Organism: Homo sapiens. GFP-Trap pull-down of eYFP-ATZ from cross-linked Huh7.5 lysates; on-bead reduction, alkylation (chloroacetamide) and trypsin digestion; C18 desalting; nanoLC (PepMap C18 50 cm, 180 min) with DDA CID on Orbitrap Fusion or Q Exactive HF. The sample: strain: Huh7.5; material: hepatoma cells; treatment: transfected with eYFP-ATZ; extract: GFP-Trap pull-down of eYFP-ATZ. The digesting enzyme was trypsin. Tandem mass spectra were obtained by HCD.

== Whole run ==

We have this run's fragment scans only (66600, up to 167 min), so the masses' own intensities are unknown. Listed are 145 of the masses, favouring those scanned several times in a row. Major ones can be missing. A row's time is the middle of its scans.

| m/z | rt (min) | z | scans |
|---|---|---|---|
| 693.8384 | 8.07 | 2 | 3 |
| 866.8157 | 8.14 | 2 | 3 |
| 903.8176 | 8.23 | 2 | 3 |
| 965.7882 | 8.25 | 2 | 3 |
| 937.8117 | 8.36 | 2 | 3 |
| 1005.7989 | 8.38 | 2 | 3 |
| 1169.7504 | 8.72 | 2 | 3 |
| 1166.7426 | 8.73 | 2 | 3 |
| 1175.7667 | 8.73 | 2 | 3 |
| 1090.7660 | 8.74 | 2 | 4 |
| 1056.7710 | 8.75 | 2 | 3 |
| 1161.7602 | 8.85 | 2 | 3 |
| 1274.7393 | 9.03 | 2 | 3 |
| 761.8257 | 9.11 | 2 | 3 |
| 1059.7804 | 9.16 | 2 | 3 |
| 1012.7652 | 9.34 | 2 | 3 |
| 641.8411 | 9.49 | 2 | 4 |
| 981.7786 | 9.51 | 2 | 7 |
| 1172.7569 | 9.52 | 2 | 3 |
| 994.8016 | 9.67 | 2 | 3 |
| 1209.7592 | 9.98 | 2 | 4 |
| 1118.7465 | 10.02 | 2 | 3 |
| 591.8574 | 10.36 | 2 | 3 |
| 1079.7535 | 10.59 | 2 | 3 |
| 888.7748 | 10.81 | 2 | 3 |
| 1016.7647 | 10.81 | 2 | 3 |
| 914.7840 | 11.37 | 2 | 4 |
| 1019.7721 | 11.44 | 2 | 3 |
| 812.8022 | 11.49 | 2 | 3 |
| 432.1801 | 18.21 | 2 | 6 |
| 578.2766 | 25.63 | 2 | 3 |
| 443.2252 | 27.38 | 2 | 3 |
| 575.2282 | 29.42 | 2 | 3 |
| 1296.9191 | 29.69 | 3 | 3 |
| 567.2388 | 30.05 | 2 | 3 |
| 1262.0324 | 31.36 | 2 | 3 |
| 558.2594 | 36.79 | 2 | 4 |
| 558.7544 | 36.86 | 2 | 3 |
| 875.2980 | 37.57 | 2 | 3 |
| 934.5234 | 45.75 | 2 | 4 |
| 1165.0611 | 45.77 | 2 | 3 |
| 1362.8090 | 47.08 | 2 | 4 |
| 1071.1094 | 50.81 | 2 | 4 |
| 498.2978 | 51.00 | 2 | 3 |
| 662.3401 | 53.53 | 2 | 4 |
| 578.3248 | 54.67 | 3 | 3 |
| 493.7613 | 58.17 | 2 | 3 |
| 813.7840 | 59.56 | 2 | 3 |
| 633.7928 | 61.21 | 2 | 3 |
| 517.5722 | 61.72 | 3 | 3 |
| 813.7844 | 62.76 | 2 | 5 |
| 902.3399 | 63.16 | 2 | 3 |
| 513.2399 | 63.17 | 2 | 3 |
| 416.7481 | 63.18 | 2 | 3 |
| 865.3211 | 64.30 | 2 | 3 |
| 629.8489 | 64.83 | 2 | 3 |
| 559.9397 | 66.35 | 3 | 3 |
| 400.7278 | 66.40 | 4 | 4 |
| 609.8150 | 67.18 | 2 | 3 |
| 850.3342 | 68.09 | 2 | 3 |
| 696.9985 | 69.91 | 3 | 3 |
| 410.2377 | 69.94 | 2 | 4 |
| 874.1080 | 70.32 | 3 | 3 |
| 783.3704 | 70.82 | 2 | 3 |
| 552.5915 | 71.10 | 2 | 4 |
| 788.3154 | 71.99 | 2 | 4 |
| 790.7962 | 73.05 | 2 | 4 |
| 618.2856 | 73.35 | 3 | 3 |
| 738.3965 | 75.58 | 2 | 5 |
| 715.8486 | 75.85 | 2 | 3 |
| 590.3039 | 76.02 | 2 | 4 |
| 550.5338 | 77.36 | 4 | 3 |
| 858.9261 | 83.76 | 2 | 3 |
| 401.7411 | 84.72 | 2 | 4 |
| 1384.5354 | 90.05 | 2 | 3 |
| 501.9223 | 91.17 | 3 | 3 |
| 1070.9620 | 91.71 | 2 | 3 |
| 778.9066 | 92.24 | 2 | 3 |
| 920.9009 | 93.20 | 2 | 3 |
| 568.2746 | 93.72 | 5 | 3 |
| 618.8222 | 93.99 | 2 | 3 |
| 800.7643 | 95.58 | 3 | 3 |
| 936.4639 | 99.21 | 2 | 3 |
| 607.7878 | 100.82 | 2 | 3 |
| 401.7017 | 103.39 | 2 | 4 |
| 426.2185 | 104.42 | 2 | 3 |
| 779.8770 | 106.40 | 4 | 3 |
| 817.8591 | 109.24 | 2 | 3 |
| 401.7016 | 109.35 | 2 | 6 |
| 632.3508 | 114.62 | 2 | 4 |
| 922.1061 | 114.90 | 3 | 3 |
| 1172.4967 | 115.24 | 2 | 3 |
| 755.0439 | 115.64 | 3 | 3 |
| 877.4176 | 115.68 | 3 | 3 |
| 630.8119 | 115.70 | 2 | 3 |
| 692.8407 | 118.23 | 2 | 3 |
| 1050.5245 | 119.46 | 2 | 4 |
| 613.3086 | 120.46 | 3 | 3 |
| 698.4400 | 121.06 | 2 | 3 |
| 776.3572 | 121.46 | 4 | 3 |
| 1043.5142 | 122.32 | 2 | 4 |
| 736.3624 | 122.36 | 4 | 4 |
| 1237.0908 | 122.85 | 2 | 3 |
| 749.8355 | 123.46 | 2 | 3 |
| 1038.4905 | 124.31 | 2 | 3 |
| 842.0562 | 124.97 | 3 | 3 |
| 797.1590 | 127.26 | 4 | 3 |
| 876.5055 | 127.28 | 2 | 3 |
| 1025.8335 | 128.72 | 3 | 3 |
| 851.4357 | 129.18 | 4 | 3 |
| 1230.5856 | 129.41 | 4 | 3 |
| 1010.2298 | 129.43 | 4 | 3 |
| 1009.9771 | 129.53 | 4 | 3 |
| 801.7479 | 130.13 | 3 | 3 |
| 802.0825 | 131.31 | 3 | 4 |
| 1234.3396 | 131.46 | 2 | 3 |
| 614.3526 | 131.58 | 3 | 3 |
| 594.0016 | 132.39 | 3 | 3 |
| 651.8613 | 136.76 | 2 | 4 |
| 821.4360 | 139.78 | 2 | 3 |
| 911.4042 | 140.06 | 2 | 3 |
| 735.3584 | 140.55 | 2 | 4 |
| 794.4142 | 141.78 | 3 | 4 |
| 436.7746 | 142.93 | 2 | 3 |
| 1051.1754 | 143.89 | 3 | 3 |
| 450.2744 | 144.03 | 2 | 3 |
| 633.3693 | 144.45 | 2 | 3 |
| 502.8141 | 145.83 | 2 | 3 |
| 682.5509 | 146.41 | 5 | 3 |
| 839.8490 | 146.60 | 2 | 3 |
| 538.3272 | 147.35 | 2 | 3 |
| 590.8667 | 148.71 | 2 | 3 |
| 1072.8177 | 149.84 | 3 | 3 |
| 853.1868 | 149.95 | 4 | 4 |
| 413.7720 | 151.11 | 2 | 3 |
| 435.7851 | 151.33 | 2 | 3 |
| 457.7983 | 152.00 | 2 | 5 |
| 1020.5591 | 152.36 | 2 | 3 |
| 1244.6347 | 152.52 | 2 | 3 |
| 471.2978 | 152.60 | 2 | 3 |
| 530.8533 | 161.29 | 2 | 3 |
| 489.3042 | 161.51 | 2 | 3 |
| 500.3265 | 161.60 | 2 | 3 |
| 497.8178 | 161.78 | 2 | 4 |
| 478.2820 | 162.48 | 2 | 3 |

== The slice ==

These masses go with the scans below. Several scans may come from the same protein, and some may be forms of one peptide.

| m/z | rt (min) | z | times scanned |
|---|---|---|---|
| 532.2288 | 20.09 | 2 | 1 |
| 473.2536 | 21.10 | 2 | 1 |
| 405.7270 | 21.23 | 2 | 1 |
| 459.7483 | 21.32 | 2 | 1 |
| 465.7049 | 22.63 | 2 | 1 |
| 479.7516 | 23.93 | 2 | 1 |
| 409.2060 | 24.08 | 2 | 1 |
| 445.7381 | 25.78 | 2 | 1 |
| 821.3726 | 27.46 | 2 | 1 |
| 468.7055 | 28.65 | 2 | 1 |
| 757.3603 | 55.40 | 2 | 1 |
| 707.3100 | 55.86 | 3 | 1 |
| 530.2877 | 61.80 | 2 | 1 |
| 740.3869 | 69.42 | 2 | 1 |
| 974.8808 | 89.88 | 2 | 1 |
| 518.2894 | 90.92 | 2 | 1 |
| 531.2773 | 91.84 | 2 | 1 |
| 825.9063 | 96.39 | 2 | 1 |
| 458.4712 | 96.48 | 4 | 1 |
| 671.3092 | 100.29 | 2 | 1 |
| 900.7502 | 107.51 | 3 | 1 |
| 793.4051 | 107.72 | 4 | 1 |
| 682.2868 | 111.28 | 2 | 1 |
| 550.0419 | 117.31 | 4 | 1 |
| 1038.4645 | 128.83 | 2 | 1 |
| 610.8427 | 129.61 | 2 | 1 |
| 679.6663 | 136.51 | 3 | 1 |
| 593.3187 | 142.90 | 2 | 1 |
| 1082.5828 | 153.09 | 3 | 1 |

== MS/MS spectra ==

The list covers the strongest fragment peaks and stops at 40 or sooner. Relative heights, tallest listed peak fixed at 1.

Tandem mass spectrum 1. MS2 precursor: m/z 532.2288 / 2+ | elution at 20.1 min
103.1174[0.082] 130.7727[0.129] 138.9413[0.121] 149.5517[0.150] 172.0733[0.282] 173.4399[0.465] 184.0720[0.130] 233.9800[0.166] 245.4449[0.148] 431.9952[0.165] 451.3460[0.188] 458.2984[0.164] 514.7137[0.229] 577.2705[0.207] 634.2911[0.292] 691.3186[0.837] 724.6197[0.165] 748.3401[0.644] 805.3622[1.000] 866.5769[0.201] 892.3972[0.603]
Interpretation: GGGSGGGGGGGSSGR
Estimated confidence: 0.90
From: Zinc finger protein 281 (ZNF281, Q9Y2X9)
Fragment annotation: 172.07 = b3; 577.27 = y7; 634.29 = y8; 691.32 = y9; 748.34 = y10; 805.36 = y11; 892.40 = y12

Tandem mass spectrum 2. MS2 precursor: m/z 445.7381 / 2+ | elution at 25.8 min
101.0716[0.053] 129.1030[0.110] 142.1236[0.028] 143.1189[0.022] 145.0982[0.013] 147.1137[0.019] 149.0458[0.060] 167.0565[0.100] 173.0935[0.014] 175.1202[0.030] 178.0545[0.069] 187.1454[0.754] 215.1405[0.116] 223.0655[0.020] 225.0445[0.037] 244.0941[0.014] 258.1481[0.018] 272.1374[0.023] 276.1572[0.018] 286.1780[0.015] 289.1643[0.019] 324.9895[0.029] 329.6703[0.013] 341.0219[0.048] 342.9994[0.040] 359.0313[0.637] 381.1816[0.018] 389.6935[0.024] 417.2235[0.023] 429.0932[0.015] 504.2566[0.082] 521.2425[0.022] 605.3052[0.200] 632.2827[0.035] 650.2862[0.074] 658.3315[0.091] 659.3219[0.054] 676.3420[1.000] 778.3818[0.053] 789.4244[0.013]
Interpretation: TIATSQNR
Estimated confidence: 0.99
From: Prohibitin-2 (PHB2, Q99623)
Fragment annotation: 101.07 = immonium Q; 145.10 = AT-CO internal; 173.09 = AT internal; 175.12 = y1; 187.15 = a2; 215.14 = b2; 272.14 = y2-NH3; 286.18 = b3; 289.16 = y2; 329.67 = y6-H2O++; 417.22 = y3; 504.26 = y4; 605.31 = y5; 658.33 = y6-H2O; 659.32 = y6-NH3; 676.34 = y6; 789.42 = y7

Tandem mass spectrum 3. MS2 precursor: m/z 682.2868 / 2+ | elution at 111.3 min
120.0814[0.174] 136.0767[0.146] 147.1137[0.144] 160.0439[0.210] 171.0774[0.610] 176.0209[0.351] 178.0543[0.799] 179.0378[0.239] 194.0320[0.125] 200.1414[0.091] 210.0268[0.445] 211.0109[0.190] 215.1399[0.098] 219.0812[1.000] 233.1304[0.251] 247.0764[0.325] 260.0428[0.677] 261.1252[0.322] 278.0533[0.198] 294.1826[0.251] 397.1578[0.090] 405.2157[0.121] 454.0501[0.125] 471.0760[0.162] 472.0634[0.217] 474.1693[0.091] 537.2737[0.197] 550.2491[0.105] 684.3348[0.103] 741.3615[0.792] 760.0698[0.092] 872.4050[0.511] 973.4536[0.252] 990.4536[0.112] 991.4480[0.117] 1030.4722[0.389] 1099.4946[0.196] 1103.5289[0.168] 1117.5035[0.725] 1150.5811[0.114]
Interpretation: DMSGTMGFNEFK
Estimated confidence: 0.99
From: Sorcin (SRI, P30626)
Fragment annotation: 120.08 = immonium F; 147.11 = y1; 219.08 = a2; 247.08 = b2; 294.18 = y2; 405.22 = y3-H2O; 474.17 = b5-H2O; 537.27 = y4; 550.25 = y10-H2O++; 684.33 = y5; 741.36 = y6; 872.41 = y7; 973.45 = y8; 1030.47 = y9; 1099.49 = y10-H2O; 1117.50 = y10

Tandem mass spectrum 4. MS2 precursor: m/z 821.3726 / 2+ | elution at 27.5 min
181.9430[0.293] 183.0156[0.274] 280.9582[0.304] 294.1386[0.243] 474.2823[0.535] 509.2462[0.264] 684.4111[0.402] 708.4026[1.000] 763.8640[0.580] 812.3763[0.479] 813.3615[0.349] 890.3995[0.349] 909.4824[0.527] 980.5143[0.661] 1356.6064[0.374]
Interpretation: DGISC(cam)EASNPHGNKR
Estimated confidence: 0.90
From: Basal cell adhesion molecule (BCAM, P50895)
Fragment annotation: 474.28 = y4; 708.40 = y6; 763.86 = y14++; 812.38 = prec-H2O++; 909.48 = y8; 980.51 = y9; 1356.61 = y12

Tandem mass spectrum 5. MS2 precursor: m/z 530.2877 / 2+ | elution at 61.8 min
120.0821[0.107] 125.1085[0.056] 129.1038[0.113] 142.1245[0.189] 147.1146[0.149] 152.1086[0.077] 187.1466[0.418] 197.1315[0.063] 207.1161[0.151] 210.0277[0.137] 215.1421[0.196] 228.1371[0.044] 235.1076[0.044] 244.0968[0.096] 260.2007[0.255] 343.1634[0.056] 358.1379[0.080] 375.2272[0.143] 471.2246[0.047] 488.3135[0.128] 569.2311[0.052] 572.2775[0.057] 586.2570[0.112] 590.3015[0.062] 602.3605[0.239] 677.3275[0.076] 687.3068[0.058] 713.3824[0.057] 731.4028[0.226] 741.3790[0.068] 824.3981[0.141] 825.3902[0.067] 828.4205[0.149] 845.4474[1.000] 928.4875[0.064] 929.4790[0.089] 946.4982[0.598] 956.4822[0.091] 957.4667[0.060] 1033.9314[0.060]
Interpretation: LTNENLDLK
Estimated confidence: 0.99
From: Unconventional myosin-Vb (MYO5B, Q9ULV0)
Fragment annotation: 129.10 = y1-H2O; 147.11 = y1; 187.15 = a2; 197.13 = b2-H2O; 215.14 = b2; 228.14 = NL internal; 244.10 = NE internal; 260.20 = y2; 343.16 = NLD internal; 358.14 = NEN internal; 375.23 = y3; 471.22 = NENL internal; 488.31 = y4; 572.28 = b5; 602.36 = y5; 731.40 = y6; 828.42 = y7-NH3; 845.45 = y7; 928.49 = y8-H2O; 929.48 = y8-NH3; 946.50 = y8

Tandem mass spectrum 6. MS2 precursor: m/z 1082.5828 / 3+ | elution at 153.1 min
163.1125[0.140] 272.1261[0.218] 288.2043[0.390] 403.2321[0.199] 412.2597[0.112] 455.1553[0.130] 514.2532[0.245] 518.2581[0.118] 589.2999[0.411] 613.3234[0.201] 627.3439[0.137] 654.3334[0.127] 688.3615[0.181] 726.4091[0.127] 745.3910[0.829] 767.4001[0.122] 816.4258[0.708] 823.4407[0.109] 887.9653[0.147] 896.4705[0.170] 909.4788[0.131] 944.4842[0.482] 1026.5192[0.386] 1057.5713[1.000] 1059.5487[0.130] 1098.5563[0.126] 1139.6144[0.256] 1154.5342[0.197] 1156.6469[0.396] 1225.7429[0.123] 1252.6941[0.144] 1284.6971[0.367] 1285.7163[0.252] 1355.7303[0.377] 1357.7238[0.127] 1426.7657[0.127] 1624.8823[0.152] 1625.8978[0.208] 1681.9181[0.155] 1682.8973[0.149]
Interpretation: DVGLEVLDNALLALQGPTAAQVLQAGVADDLR
Estimated confidence: 0.99
From: Aminomethyltransferase, mitochondrial (AMT, P48728)
Fragment annotation: 272.13 = b3; 288.20 = y2; 403.23 = y3; 412.26 = NALL internal; 514.25 = b5; 518.26 = y4; 589.30 = y5; 613.32 = b6; 688.36 = y6; 726.41 = b7; 745.39 = y7; 816.43 = y8; 896.47 = y18-H2O++; 944.48 = y9; 1026.52 = b10; 1057.57 = y10; 1139.61 = b11; 1156.65 = y11; 1252.69 = b12; 1284.70 = y12; 1355.73 = y13; 1426.77 = y14; 1624.88 = y16; 1625.90 = y16 isotope; 1681.92 = y17

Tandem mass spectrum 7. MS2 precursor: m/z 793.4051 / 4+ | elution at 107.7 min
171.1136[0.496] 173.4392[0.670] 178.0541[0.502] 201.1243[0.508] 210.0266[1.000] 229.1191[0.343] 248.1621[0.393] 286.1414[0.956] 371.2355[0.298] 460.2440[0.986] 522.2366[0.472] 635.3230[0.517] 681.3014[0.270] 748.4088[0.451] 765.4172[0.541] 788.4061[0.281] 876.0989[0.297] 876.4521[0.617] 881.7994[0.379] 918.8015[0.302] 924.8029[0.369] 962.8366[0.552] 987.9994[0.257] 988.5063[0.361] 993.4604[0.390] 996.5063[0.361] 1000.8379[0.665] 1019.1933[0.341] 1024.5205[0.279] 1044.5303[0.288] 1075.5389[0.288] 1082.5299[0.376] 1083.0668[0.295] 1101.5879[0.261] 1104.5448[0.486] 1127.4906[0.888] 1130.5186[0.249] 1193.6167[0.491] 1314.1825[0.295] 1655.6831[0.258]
Interpretation: VADLEQENALLKDEKEQLNNQILC(cam)QSK
Estimated confidence: 0.99
From: Unconventional myosin-Vb (MYO5B, Q9ULV0)
Fragment annotation: 171.11 = b2; 286.14 = b3; 522.24 = y4; 635.32 = y5; 748.41 = y6; 876.45 = y7; 881.80 = y22+++; 924.80 = y23+++; 988.00 = y16++; 988.51 = y16++ isotope; 1000.84 = y25+++; 1024.52 = y26+++; 1044.53 = y17++; 1082.53 = b19-NH3++; 1104.54 = y9; 1193.62 = y20++

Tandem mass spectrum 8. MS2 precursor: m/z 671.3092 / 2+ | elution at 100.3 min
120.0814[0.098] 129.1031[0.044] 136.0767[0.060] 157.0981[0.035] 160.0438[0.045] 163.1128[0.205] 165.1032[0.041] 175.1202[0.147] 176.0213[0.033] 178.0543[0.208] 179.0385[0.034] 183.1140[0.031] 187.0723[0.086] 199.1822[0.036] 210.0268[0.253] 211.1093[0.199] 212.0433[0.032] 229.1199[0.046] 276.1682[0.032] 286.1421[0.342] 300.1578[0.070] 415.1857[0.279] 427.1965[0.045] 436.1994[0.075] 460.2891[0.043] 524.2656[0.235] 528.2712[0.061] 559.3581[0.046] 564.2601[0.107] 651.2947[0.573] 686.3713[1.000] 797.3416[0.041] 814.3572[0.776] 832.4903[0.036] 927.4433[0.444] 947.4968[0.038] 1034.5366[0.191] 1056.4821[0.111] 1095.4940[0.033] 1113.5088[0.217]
Interpretation: (ac)-SVGELYSQC(cam)TR
Estimated confidence: 0.99
From: Unconventional myosin-Vb (MYO5B, Q9ULV0)
Fragment annotation: 129.10 = VG-CO internal; 136.08 = immonium Y; 157.10 = VG internal; 175.12 = y1; 187.07 = GE internal; 211.11 = b2-H2O; 229.12 = b2; 276.17 = y2; 286.14 = b3; 300.16 = GEL internal; 415.19 = b4; 436.20 = y3; 528.27 = b5; 564.26 = y4; 651.29 = y5; 814.36 = y6; 927.44 = y7; 1056.48 = y8; 1095.49 = y9-H2O; 1113.51 = y9

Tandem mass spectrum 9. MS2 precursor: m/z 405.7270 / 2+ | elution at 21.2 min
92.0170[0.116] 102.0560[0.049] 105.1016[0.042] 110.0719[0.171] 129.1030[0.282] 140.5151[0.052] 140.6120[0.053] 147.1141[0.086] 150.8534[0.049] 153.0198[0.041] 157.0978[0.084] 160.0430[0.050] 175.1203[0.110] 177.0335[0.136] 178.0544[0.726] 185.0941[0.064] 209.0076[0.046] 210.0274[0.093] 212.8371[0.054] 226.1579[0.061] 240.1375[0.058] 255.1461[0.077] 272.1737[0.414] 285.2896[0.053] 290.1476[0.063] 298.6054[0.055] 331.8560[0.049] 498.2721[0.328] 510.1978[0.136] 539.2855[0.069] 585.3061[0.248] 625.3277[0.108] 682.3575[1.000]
Interpretation: KPSPEPR
Estimated confidence: 0.99
From: Tight junction protein 2 (TJP2, Q9UDY2)
Fragment annotation: 102.06 = immonium E; 157.10 = PS-CO internal; 175.12 = y1; 185.09 = PS internal; 226.16 = b2; 255.15 = y2-NH3; 272.17 = y2; 498.27 = y4; 539.29 = b5; 585.31 = y5; 682.36 = y6

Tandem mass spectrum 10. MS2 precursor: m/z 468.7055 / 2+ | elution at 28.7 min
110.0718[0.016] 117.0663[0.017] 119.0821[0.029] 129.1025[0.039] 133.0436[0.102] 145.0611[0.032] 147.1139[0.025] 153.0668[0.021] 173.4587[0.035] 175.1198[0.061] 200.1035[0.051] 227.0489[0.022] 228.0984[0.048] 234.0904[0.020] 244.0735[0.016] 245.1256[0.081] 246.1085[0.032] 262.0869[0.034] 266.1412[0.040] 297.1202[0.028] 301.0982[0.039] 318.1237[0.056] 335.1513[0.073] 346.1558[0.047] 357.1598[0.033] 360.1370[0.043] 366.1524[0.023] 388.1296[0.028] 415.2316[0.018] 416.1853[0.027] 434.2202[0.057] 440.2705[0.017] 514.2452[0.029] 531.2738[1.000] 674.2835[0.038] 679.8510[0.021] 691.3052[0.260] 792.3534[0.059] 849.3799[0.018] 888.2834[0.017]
Interpretation: SGTC(cam)PVC(cam)R
Estimated confidence: 0.99
From: E3 ubiquitin-protein ligase Praja-2 (PJA2, O43164) (or a close relative)
Fragment annotation: 117.07 = a2; 133.04 = immonium C(cam); 145.06 = b2; 175.12 = y1; 228.10 = b3-H2O; 234.09 = TC(cam)-CO internal; 246.11 = b3; 262.09 = TC(cam) internal; 266.14 = y4++; 318.12 = y2-NH3; 335.15 = y2; 346.16 = y5++; 357.16 = C(cam)PV internal; 388.13 = b4-H2O; 416.19 = y7-H2O++; 434.22 = y3; 514.25 = y4-NH3; 531.27 = y4; 674.28 = y5-NH3; 691.31 = y5; 792.35 = y6; 849.38 = y7

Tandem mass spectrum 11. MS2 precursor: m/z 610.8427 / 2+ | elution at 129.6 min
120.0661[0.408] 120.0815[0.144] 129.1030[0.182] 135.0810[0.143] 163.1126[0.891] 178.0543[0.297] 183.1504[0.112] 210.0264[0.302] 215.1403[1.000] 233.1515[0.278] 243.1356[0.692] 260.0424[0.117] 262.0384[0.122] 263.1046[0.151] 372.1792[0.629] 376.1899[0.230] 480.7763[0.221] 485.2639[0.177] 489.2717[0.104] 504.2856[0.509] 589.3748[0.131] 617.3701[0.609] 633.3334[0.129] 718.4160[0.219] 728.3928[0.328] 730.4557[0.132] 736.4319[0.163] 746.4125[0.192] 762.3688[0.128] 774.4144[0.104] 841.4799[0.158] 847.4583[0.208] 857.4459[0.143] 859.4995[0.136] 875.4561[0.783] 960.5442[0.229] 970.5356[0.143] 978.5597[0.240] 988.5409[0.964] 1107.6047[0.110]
Interpretation: IEEIKDFLLT
Estimated confidence: 0.99
From: Large ribosomal subunit protein eL38 (RPL38, P63173)
Fragment annotation: 120.07 = y1; 120.08 = immonium F; 215.14 = a2; 233.15 = y2; 243.14 = b2; 263.10 = DF internal; 372.18 = b3; 376.19 = DFL internal; 480.78 = y8-H2O++; 485.26 = b4; 489.27 = DFLL internal; 504.29 = IKDF internal; 718.42 = y6-H2O; 728.39 = b6; 736.43 = y6; 847.46 = a7; 857.45 = b7-H2O; 875.46 = b7; 960.54 = y8-H2O; 970.54 = b8-H2O; 978.56 = y8; 988.54 = b8; 1107.60 = y9

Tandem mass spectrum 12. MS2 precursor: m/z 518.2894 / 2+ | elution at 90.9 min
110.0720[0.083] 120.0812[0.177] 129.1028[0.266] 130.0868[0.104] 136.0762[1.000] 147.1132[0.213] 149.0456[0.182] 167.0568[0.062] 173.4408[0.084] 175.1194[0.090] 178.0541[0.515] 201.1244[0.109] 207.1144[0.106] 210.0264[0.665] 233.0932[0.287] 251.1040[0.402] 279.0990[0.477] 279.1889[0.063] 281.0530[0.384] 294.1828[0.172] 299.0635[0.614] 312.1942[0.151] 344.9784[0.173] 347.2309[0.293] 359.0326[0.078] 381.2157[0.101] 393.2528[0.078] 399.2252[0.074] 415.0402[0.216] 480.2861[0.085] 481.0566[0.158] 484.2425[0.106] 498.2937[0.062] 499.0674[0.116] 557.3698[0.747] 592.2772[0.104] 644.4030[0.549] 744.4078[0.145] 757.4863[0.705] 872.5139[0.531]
Interpretation: YDLSPITVK
Estimated confidence: 0.99
From: Endoplasmic reticulum-Golgi intermediate compartment protein 1 (ERGIC1, Q969X5)
Fragment annotation: 129.10 = y1-H2O; 130.09 = y1-NH3; 136.08 = immonium Y; 147.11 = y1; 201.12 = LS internal; 251.10 = a2; 279.10 = b2; 279.19 = y5++; 294.18 = PIT-H2O internal; 312.19 = PIT internal; 347.23 = y3; 399.23 = SPIT internal; 557.37 = y5; 644.40 = y6; 757.49 = y7; 872.51 = y8

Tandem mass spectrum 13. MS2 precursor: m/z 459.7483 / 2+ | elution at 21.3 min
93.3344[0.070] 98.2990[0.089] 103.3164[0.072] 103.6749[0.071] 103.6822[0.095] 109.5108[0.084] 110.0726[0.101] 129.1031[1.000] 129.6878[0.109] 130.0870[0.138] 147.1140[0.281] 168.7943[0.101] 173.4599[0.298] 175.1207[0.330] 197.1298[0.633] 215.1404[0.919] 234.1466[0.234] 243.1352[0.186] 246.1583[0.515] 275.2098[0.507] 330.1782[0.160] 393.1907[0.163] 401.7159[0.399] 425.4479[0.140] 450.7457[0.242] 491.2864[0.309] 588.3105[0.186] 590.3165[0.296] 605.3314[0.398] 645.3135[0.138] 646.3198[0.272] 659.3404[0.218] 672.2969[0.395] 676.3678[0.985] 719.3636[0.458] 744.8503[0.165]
Interpretation: ELANTDKK
Estimated confidence: 0.99
From: Unconventional myosin-Vb (MYO5B, Q9ULV0)
Fragment annotation: 129.10 = y1-H2O; 130.09 = y1-NH3; 147.11 = y1; 215.14 = a2; 243.14 = b2; 275.21 = y2; 330.18 = y6-NH3++; 450.75 = prec-H2O++; 491.29 = y4; 605.33 = y5; 659.34 = y6-NH3; 676.37 = y6

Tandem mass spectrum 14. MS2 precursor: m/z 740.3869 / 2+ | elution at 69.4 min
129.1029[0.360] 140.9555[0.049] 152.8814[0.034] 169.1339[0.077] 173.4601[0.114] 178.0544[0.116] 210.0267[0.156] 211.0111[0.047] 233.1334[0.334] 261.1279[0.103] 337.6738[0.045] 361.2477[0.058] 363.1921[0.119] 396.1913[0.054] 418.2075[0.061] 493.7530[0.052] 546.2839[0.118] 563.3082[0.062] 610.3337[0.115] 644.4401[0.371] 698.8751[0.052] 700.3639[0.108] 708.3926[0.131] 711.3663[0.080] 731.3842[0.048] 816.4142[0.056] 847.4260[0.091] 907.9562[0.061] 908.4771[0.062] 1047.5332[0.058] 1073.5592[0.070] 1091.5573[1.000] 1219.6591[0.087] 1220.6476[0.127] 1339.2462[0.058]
Interpretation: M(ox)IKPFFHSLSEK
Estimated confidence: 0.99
From: Thioredoxin (TXN, P10599)
Fragment annotation: 129.10 = y1-H2O; 233.13 = a2; 261.13 = b2; 363.19 = y3; 493.75 = b8-H2O++; 546.28 = y9++; 563.31 = y5; 610.33 = y10++; 700.36 = y6; 708.39 = prec-CH4SO++; 731.38 = prec-H2O++; 847.43 = y7; 1073.56 = y9-H2O; 1091.56 = y9; 1219.66 = y10

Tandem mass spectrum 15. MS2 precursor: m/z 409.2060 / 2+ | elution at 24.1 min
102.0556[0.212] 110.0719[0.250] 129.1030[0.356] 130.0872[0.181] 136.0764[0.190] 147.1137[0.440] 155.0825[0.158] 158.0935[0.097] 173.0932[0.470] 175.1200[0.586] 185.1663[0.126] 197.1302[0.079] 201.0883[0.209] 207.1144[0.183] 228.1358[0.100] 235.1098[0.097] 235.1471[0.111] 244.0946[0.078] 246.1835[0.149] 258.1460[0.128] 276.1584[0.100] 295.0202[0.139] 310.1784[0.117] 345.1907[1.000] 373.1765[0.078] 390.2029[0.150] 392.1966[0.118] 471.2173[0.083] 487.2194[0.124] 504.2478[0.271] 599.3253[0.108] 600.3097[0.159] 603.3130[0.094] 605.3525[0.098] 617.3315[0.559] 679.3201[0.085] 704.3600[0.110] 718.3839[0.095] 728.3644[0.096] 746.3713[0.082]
Interpretation: AELNNEK
Estimated confidence: 0.99
From: AP-2 complex subunit beta (AP2B1, P63010)
Fragment annotation: 102.06 = immonium E; 129.10 = y1-H2O; 130.09 = y1-NH3; 147.11 = y1; 173.09 = a2; 201.09 = b2; 228.14 = LN internal; 244.09 = NE internal; 258.15 = y2-H2O; 276.16 = y2; 373.18 = y3-NH3; 390.20 = y3; 487.22 = y4-NH3; 504.25 = y4; 599.33 = y5-H2O; 600.31 = y5-NH3; 617.33 = y5; 728.36 = y6-H2O; 746.37 = y6

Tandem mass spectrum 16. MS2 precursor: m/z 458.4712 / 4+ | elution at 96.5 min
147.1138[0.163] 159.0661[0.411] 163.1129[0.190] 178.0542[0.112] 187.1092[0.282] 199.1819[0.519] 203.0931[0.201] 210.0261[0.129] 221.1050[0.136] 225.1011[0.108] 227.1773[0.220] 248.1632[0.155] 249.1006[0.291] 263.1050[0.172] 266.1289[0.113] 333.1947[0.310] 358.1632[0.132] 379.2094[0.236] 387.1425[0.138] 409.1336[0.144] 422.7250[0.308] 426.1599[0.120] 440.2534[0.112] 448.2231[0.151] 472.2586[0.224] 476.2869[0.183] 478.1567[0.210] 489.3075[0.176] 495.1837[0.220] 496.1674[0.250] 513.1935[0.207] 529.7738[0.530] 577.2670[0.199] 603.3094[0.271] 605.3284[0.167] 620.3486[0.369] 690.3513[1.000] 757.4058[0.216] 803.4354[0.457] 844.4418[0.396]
Interpretation: QHC(cam)SLFDVSHMLQTK
Estimated confidence: 0.99
From: Aminomethyltransferase, mitochondrial (AMT, P48728)
Fragment annotation: 147.11 = y1; 187.11 = VS internal; 225.10 = SH internal; 248.16 = y2; 249.10 = b2-NH3; 263.11 = FD internal; 266.13 = b2; 379.21 = y6++; 409.13 = b3-NH3; 422.73 = y7++; 426.16 = b3; 472.26 = y8++; 489.31 = y4; 495.18 = b4-H2O; 496.17 = b4-NH3; 513.19 = b4; 529.77 = y9++; 603.31 = y10++; 620.35 = y5; 757.41 = y6; 844.44 = y7

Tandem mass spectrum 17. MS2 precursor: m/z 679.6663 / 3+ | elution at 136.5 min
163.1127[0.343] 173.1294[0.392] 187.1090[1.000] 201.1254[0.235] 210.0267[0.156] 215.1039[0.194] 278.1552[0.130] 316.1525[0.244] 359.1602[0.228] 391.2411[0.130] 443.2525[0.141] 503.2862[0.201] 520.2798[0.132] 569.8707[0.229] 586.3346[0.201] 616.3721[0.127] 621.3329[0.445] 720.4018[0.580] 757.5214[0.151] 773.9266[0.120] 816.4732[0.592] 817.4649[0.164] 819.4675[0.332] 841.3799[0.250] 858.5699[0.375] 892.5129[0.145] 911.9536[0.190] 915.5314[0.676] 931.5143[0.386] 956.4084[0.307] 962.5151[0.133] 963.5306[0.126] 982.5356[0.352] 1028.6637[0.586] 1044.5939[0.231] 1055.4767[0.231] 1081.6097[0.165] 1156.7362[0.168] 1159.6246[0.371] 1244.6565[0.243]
Interpretation: DVYDDGKYVYVVTELMK
Estimated confidence: 0.99
From: Ribosomal protein S6 kinase alpha-3 (RPS6KA3, P51812)
Fragment annotation: 187.11 = a2; 215.10 = b2; 278.16 = y2; 391.24 = y3; 443.25 = VTEL internal; 520.28 = y4; 621.33 = y5; 720.40 = y6; 819.47 = y7; 911.95 = y15++; 956.41 = b8; 982.54 = y8; 1055.48 = b9; 1081.61 = y9

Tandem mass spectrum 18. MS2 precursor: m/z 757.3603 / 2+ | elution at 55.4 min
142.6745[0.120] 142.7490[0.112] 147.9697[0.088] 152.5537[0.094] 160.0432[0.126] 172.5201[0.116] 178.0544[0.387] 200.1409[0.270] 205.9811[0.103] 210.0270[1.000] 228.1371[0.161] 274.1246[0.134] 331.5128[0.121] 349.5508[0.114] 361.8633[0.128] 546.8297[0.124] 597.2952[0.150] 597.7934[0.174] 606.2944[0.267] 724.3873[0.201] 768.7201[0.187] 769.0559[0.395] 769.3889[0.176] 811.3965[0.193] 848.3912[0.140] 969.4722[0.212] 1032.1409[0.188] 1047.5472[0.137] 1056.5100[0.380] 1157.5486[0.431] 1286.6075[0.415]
Interpretation: NLETSSAFQSSSQK
Estimated confidence: 0.90
From: Zinc finger protein 281 (ZNF281, Q9Y2X9)
Fragment annotation: 200.14 = a2; 228.14 = b2; 811.40 = y7; 969.47 = y9; 1056.51 = y10; 1157.55 = y11; 1286.61 = y12

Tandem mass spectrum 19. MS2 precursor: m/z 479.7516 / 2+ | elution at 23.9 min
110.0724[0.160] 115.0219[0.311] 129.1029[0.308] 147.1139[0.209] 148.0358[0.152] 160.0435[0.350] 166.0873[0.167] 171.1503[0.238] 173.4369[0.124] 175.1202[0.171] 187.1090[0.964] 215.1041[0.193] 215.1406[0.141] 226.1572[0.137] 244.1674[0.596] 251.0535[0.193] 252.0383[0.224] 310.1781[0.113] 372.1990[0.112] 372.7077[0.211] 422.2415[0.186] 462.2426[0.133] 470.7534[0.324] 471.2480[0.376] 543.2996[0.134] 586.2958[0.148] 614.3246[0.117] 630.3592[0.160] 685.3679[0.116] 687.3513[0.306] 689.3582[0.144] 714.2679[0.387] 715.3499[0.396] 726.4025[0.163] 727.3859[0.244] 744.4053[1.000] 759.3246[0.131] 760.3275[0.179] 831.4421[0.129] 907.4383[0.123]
Interpretation: DVNTREPK
Estimated confidence: 0.99
From: Serine/threonine-protein phosphatase 6 catalytic subunit (PPP6C, O00743)
Fragment annotation: 129.10 = y1-H2O; 147.11 = y1; 187.11 = a2; 215.10 = b2; 226.16 = y2-H2O; 244.17 = y2; 372.20 = NTR internal; 372.71 = y6++; 422.24 = y7++; 470.75 = prec-H2O++; 586.30 = b5; 630.36 = y5; 687.35 = a6; 715.35 = b6; 726.40 = y6-H2O; 727.39 = y6-NH3; 744.41 = y6

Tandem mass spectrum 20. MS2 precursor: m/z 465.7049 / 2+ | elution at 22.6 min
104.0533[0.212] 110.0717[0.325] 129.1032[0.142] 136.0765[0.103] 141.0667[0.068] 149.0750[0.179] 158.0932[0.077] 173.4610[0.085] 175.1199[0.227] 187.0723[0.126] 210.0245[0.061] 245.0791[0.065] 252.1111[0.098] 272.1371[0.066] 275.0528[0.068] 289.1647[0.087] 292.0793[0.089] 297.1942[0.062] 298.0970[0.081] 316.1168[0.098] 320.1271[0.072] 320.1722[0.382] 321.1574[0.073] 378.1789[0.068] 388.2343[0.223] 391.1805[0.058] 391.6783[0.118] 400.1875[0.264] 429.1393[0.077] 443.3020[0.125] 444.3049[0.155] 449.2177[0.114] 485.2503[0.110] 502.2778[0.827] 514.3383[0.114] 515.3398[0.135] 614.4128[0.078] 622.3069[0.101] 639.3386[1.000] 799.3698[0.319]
Interpretation: MC(cam)HNVNR
Estimated confidence: 0.99
From: GMP synthase [glutamine-hydrolyzing] (GMPS, P49915)
Fragment annotation: 104.05 = immonium M; 110.07 = immonium H; 158.09 = y1-NH3; 175.12 = y1; 252.11 = HN internal; 272.14 = y2-NH3; 289.16 = y2; 292.08 = b2; 298.10 = C(cam)H internal; 320.17 = y5++; 388.23 = y3; 391.68 = y6-NH3++; 400.19 = y6++; 429.14 = b3; 485.25 = y4-NH3; 502.28 = y4; 622.31 = y5-NH3; 639.34 = y5; 799.37 = y6

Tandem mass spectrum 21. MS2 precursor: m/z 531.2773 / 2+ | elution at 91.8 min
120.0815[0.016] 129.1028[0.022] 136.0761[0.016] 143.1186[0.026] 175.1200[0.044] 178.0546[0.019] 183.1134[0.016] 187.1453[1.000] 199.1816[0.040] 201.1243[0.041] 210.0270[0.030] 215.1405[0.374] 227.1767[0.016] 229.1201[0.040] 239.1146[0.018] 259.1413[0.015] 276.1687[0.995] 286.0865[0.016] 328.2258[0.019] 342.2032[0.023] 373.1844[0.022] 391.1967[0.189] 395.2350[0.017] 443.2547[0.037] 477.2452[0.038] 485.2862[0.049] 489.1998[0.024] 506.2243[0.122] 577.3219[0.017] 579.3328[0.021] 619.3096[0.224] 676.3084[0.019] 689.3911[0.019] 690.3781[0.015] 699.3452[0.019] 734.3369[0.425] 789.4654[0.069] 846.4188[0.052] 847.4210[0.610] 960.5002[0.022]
Interpretation: TLLDIDN(deam)TR
Estimated confidence: 0.99
From: Keratin, type I cytoskeletal 9 (KRT9, P35527) (or a close relative), a common contaminant
Fragment annotation: 175.12 = y1; 187.15 = a2; 199.18 = LL-CO internal; 201.12 = LD-CO internal; 215.14 = b2; 227.18 = LL internal; 229.12 = LD internal; 259.14 = y2-NH3; 276.17 = y2; 328.23 = b3; 342.20 = LLD internal; 373.18 = y3-H2O; 391.20 = y3; 443.25 = b4; 489.20 = y4-NH3; 506.22 = y4; 619.31 = y5; 734.34 = y6; 847.42 = y7; 960.50 = y8

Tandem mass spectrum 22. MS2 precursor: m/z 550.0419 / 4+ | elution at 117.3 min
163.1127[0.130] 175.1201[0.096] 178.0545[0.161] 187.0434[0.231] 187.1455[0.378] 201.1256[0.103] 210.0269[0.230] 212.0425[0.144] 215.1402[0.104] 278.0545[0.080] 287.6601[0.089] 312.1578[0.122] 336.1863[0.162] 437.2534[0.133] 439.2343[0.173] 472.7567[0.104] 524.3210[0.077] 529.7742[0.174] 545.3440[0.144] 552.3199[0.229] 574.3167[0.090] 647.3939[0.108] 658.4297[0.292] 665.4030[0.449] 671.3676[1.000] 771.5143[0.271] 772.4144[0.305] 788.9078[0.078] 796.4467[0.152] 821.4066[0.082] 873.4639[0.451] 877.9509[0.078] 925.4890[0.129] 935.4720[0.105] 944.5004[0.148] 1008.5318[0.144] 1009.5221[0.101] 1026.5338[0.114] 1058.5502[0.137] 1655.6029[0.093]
Interpretation: TSLHLLMETLNATTPHYVR
Estimated confidence: 0.99
From: Unconventional myosin-Vb (MYO5B, Q9ULV0)
Fragment annotation: 175.12 = y1; 187.15 = TL-CO internal; 201.13 = SL internal; 215.14 = TL internal; 287.66 = y4++; 336.19 = y5++; 437.25 = y3; 439.23 = b4; 472.76 = y8++; 524.32 = a5; 529.77 = y9++; 552.32 = b5; 574.32 = y4; 647.39 = b6-H2O; 665.40 = b6; 671.37 = y5; 772.41 = y6; 796.45 = b7; 873.46 = y7; 925.49 = b8; 944.50 = y8; 1008.53 = b9-H2O; 1026.53 = b9; 1058.55 = y9

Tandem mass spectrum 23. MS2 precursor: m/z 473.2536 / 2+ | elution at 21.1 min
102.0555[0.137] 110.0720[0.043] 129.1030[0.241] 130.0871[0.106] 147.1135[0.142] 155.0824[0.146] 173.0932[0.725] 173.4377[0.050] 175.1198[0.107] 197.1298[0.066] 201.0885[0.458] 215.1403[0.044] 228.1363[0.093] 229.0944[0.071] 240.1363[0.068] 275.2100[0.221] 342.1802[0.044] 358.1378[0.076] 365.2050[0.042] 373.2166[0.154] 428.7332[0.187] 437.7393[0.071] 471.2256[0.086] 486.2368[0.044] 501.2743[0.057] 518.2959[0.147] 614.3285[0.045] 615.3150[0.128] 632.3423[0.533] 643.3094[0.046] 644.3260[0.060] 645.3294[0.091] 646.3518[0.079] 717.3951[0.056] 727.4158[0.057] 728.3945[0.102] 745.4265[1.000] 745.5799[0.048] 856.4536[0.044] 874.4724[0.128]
Against scan 15, this peptide measures about 128.10 Da heavier. The peaks in common include that scan's b2 and y1. Moved by the same mass: that scan's y3 to 518.30 (y4 here), y4 to 632.34 (y5 here), y5 to 745.43 (y6 here), y6 to 874.47 (y7 here).
Interpretation: AELNNEKK
Estimated confidence: 0.99
From: AP-2 complex subunit beta (AP2B1, P63010)
Fragment annotation: 102.06 = immonium E; 129.10 = y1-H2O; 130.09 = y1-NH3; 147.11 = y1; 173.09 = a2; 201.09 = b2; 228.14 = LN internal; 229.09 = NN internal; 275.21 = y2; 342.18 = LNN internal; 358.14 = NNE internal; 373.22 = y6++; 428.73 = y7-H2O++; 437.74 = y7++; 471.23 = ELNN internal; 486.24 = NNEK internal; 501.27 = y4-NH3; 518.30 = y4; 614.33 = y5-H2O; 615.32 = y5-NH3; 632.34 = y5; 727.42 = y6-H2O; 728.39 = y6-NH3; 745.43 = y6; 856.45 = y7-H2O; 874.47 = y7

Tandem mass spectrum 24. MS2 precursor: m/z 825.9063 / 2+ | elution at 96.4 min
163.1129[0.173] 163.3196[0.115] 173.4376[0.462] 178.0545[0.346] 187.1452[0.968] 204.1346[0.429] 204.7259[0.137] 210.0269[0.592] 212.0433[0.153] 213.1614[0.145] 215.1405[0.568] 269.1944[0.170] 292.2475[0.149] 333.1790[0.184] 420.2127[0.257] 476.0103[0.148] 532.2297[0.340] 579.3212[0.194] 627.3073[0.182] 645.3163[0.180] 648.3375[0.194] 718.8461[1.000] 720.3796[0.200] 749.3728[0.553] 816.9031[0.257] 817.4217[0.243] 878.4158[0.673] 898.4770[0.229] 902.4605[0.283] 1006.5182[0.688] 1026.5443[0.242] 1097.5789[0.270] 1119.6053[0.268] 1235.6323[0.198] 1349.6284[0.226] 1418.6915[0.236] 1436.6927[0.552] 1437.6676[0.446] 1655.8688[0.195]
Interpretation: TLSDDIKESLESEGK
Estimated confidence: 0.99
From: Isoform ATE1-2 of Arginyl-tRNA--protein transferase 1 (ATE1, O95260-2) (or a close relative)
Fragment annotation: 187.15 = a2; 204.13 = y2; 215.14 = b2; 333.18 = y3; 420.21 = y4; 532.23 = b5; 627.31 = b6-H2O; 645.32 = b6; 718.85 = y13++; 749.37 = y7; 816.90 = prec-H2O++; 878.42 = y8; 902.46 = b8; 1006.52 = y9; 1119.61 = y10; 1418.69 = y13-H2O; 1436.69 = y13

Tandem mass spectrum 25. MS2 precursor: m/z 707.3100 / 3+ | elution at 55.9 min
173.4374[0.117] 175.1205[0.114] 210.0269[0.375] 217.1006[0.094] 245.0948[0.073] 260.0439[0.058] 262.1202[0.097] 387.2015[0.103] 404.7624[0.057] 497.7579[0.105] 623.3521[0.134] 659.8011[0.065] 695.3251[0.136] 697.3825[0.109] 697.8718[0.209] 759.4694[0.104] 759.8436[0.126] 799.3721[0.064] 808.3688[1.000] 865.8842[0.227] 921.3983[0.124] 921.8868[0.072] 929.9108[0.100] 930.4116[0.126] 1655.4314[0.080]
Interpretation: FNQDPEAVDEDRSTEPDR
Estimated confidence: 0.90
From: Isoform ATE1-2 of Arginyl-tRNA--protein transferase 1 (ATE1, O95260-2) (or a close relative)
Fragment annotation: 175.12 = y1; 245.09 = b2-NH3; 262.12 = b2; 387.20 = y3; 659.80 = y11++; 695.33 = y12++; 759.84 = y13++; 808.37 = y14++; 865.88 = y15++; 921.40 = y16-NH3++; 929.91 = y16++; 930.41 = y16++ isotope

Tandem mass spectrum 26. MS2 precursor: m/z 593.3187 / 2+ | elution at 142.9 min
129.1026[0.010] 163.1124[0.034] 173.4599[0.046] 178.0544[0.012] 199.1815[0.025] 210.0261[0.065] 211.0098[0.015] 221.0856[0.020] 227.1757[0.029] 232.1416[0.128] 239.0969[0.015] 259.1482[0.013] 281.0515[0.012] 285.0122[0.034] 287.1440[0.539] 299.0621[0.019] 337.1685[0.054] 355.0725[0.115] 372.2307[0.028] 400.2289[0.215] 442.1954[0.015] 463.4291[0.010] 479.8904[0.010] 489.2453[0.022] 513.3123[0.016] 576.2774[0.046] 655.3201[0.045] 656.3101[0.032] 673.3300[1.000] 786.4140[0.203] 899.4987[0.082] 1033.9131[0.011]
Interpretation: (ac)-MLLLPSAADGR
Estimated confidence: 0.99
From: DnaJ homolog subfamily C member 2 (DNAJC2, Q99543)
Fragment annotation: 199.18 = LL-CO internal; 227.18 = LL internal; 232.14 = y2; 259.15 = a2; 287.14 = b2; 337.17 = y7++; 372.23 = a3; 400.23 = b3; 442.20 = PSAAD internal; 489.25 = y5; 513.31 = b4; 576.28 = y6; 655.32 = y7-H2O; 673.33 = y7; 786.41 = y8; 899.50 = y9

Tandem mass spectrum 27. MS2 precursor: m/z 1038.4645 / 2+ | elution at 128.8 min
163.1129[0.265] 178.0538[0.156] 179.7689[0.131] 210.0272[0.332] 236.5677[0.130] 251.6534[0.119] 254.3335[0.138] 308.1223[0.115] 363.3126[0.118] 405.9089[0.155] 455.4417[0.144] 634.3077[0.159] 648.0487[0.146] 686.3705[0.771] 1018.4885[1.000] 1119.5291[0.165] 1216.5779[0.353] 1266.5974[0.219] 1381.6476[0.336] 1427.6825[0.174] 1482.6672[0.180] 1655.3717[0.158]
Interpretation: FEGPYTDFTPWTTEEQK
Estimated confidence: 0.90
From: DnaJ homolog subfamily C member 2 (DNAJC2, Q99543)
Fragment annotation: 634.31 = y5; 1018.49 = y8; 1119.53 = y9; 1266.60 = y10; 1381.65 = y11; 1482.67 = y12

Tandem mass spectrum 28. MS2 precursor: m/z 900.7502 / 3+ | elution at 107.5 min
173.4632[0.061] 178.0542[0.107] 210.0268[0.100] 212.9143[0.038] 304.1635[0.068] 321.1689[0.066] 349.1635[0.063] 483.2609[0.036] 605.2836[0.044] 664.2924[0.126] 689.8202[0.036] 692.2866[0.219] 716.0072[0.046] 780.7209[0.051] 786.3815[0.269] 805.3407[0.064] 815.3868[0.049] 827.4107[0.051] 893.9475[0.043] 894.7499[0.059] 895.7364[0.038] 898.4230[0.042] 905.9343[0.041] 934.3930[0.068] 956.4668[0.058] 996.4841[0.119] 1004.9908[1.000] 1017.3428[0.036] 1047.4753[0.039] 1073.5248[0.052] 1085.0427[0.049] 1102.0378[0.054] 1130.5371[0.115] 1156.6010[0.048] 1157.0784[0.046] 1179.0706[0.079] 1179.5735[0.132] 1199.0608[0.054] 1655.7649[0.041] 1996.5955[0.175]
Interpretation: C(pyrocam)LSPGGHPTYRPAYLLENEEEER
Estimated confidence: 0.70
From: FAD synthase (FLAD1, Q8NFF5), if the peptide is right
Fragment annotation: 304.16 = y2; 349.16 = PGGH internal; 605.28 = b11++; 664.29 = a7; 692.29 = b7; 786.38 = y20+++; 805.34 = y6; 815.39 = y13-H2O++; 827.41 = b15++; 894.75 = prec-H2O+++; 905.93 = y14++; 934.39 = y7; 956.47 = y15++; 996.48 = b18-H2O++; 1004.99 = y16++; 1047.48 = y8; 1073.52 = y17++; 1102.04 = y18++; 1130.54 = y19++; 1179.07 = y20++; 1179.57 = y20++ isotope; 1199.06 = b21++

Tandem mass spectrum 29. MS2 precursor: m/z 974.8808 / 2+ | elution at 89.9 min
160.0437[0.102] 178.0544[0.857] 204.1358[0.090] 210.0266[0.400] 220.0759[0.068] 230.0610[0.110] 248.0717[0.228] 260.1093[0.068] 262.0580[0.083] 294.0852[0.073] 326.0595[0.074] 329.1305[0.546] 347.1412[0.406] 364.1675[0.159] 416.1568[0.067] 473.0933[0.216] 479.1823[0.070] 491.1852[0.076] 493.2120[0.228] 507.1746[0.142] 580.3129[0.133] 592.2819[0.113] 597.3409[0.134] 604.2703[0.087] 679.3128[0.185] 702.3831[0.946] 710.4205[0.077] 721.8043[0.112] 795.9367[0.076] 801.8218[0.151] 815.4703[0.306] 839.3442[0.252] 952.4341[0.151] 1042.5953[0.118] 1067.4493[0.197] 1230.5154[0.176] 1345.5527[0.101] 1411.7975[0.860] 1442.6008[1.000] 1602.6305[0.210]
Interpretation: C(cam)SVC(cam)PDYDLC(cam)SVC(cam)EGK
Estimated confidence: 0.98
From: Sequestosome-1 (SQSTM1, Q13501)
Fragment annotation: 204.14 = y2; 220.08 = a2; 230.06 = b2-H2O; 248.07 = b2; 260.11 = VC(cam) internal; 329.13 = b3-H2O; 347.14 = b3; 493.21 = y4; 507.17 = b4; 592.28 = y5; 604.27 = PDYDL internal; 679.31 = y6; 721.80 = y12++; 801.82 = y13++; 839.34 = y7; 952.43 = y8; 1067.45 = y9; 1230.52 = y10; 1345.55 = y11; 1442.60 = y12; 1602.63 = y13

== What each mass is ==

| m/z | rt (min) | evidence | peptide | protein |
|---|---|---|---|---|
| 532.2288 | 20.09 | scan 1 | GGGSGGGGGGGSSGR | ZNF281 |
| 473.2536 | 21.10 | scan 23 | AELNNEKK | AP2B1 |
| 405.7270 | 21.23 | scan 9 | KPSPEPR | TJP2 |
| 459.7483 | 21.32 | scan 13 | ELANTDKK | MYO5B |
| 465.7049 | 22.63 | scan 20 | MC(cam)HNVNR | GMPS |
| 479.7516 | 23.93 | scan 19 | DVNTREPK | PPP6C |
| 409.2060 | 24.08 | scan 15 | AELNNEK | AP2B1 |
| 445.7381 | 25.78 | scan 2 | TIATSQNR | PHB2 |
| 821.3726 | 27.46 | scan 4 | DGISC(cam)EASNPHGNKR | BCAM |
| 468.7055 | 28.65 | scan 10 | SGTC(cam)PVC(cam)R | PJA2 (or a close relative) |
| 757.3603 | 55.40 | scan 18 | NLETSSAFQSSSQK | ZNF281 |
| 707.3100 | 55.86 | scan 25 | FNQDPEAVDEDRSTEPDR | ATE1 (or a close relative) |
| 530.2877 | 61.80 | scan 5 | LTNENLDLK | MYO5B |
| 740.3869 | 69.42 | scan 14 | M(ox)IKPFFHSLSEK | TXN |
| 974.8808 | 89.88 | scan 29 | C(cam)SVC(cam)PDYDLC(cam)SVC(cam)EGK | SQSTM1 |
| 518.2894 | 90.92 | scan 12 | YDLSPITVK | ERGIC1 |
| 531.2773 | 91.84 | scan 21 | TLLDIDN(deam)TR | KRT9 (or a close relative), a contaminant |
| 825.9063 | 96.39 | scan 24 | TLSDDIKESLESEGK | ATE1 (or a close relative) |
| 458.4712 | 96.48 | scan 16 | QHC(cam)SLFDVSHMLQTK | AMT |
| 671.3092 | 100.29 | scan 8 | (ac)-SVGELYSQC(cam)TR | MYO5B |
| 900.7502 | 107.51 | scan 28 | C(pyrocam)LSPGGHPTYRPAYLLENEEEER (uncertain) | FLAD1, if the peptide is right |
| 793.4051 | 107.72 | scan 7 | VADLEQENALLKDEKEQLNNQILC(cam)QSK | MYO5B |
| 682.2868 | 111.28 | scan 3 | DMSGTMGFNEFK | SRI |
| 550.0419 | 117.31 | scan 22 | TSLHLLMETLNATTPHYVR | MYO5B |
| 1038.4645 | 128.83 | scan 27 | FEGPYTDFTPWTTEEQK | DNAJC2 |
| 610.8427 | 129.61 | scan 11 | IEEIKDFLLT | RPL38 |
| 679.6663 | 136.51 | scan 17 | DVYDDGKYVYVVTELMK | RPS6KA3 |
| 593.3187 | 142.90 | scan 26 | (ac)-MLLLPSAADGR | DNAJC2 |
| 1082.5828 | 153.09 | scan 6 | DVGLEVLDNALLALQGPTAAQVLQAGVADDLR | AMT |

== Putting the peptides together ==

- Scans 1 and 18: 2 peptides of Zinc finger protein 281 (ZNF281, Q9Y2X9). These scans cover residues 24-38 and 774-787 of its 895 residues.
- Scans 5, 7, 8, 13 and 22: 5 peptides of Unconventional myosin-Vb (MYO5B, Q9ULV0). These scans cover residues 2-12, 638-656, 715-722, 1017-1043 and 1402-1410 of its 1848 residues.
- Scans 6 and 16: 2 peptides of Aminomethyltransferase, mitochondrial (AMT, P48728). These scans cover residues 74-88 and 169-200 of its 403 residues.
- Scans 15 and 23: 2 peptides of AP-2 complex subunit beta (AP2B1, P63010). These scans cover residues 20-27 of its 937 residues.
- Scans 24 and 25: 2 peptides of Isoform ATE1-2 of Arginyl-tRNA--protein transferase 1 (ATE1, O95260-2). These scans cover residues 142-156 and 453-470 of its 518 residues. Each could also come from a close relative.
- Scans 26 and 27: 2 peptides of DnaJ homolog subfamily C member 2 (DNAJC2, Q99543). These scans cover residues 1-11 and 544-560 of its 621 residues.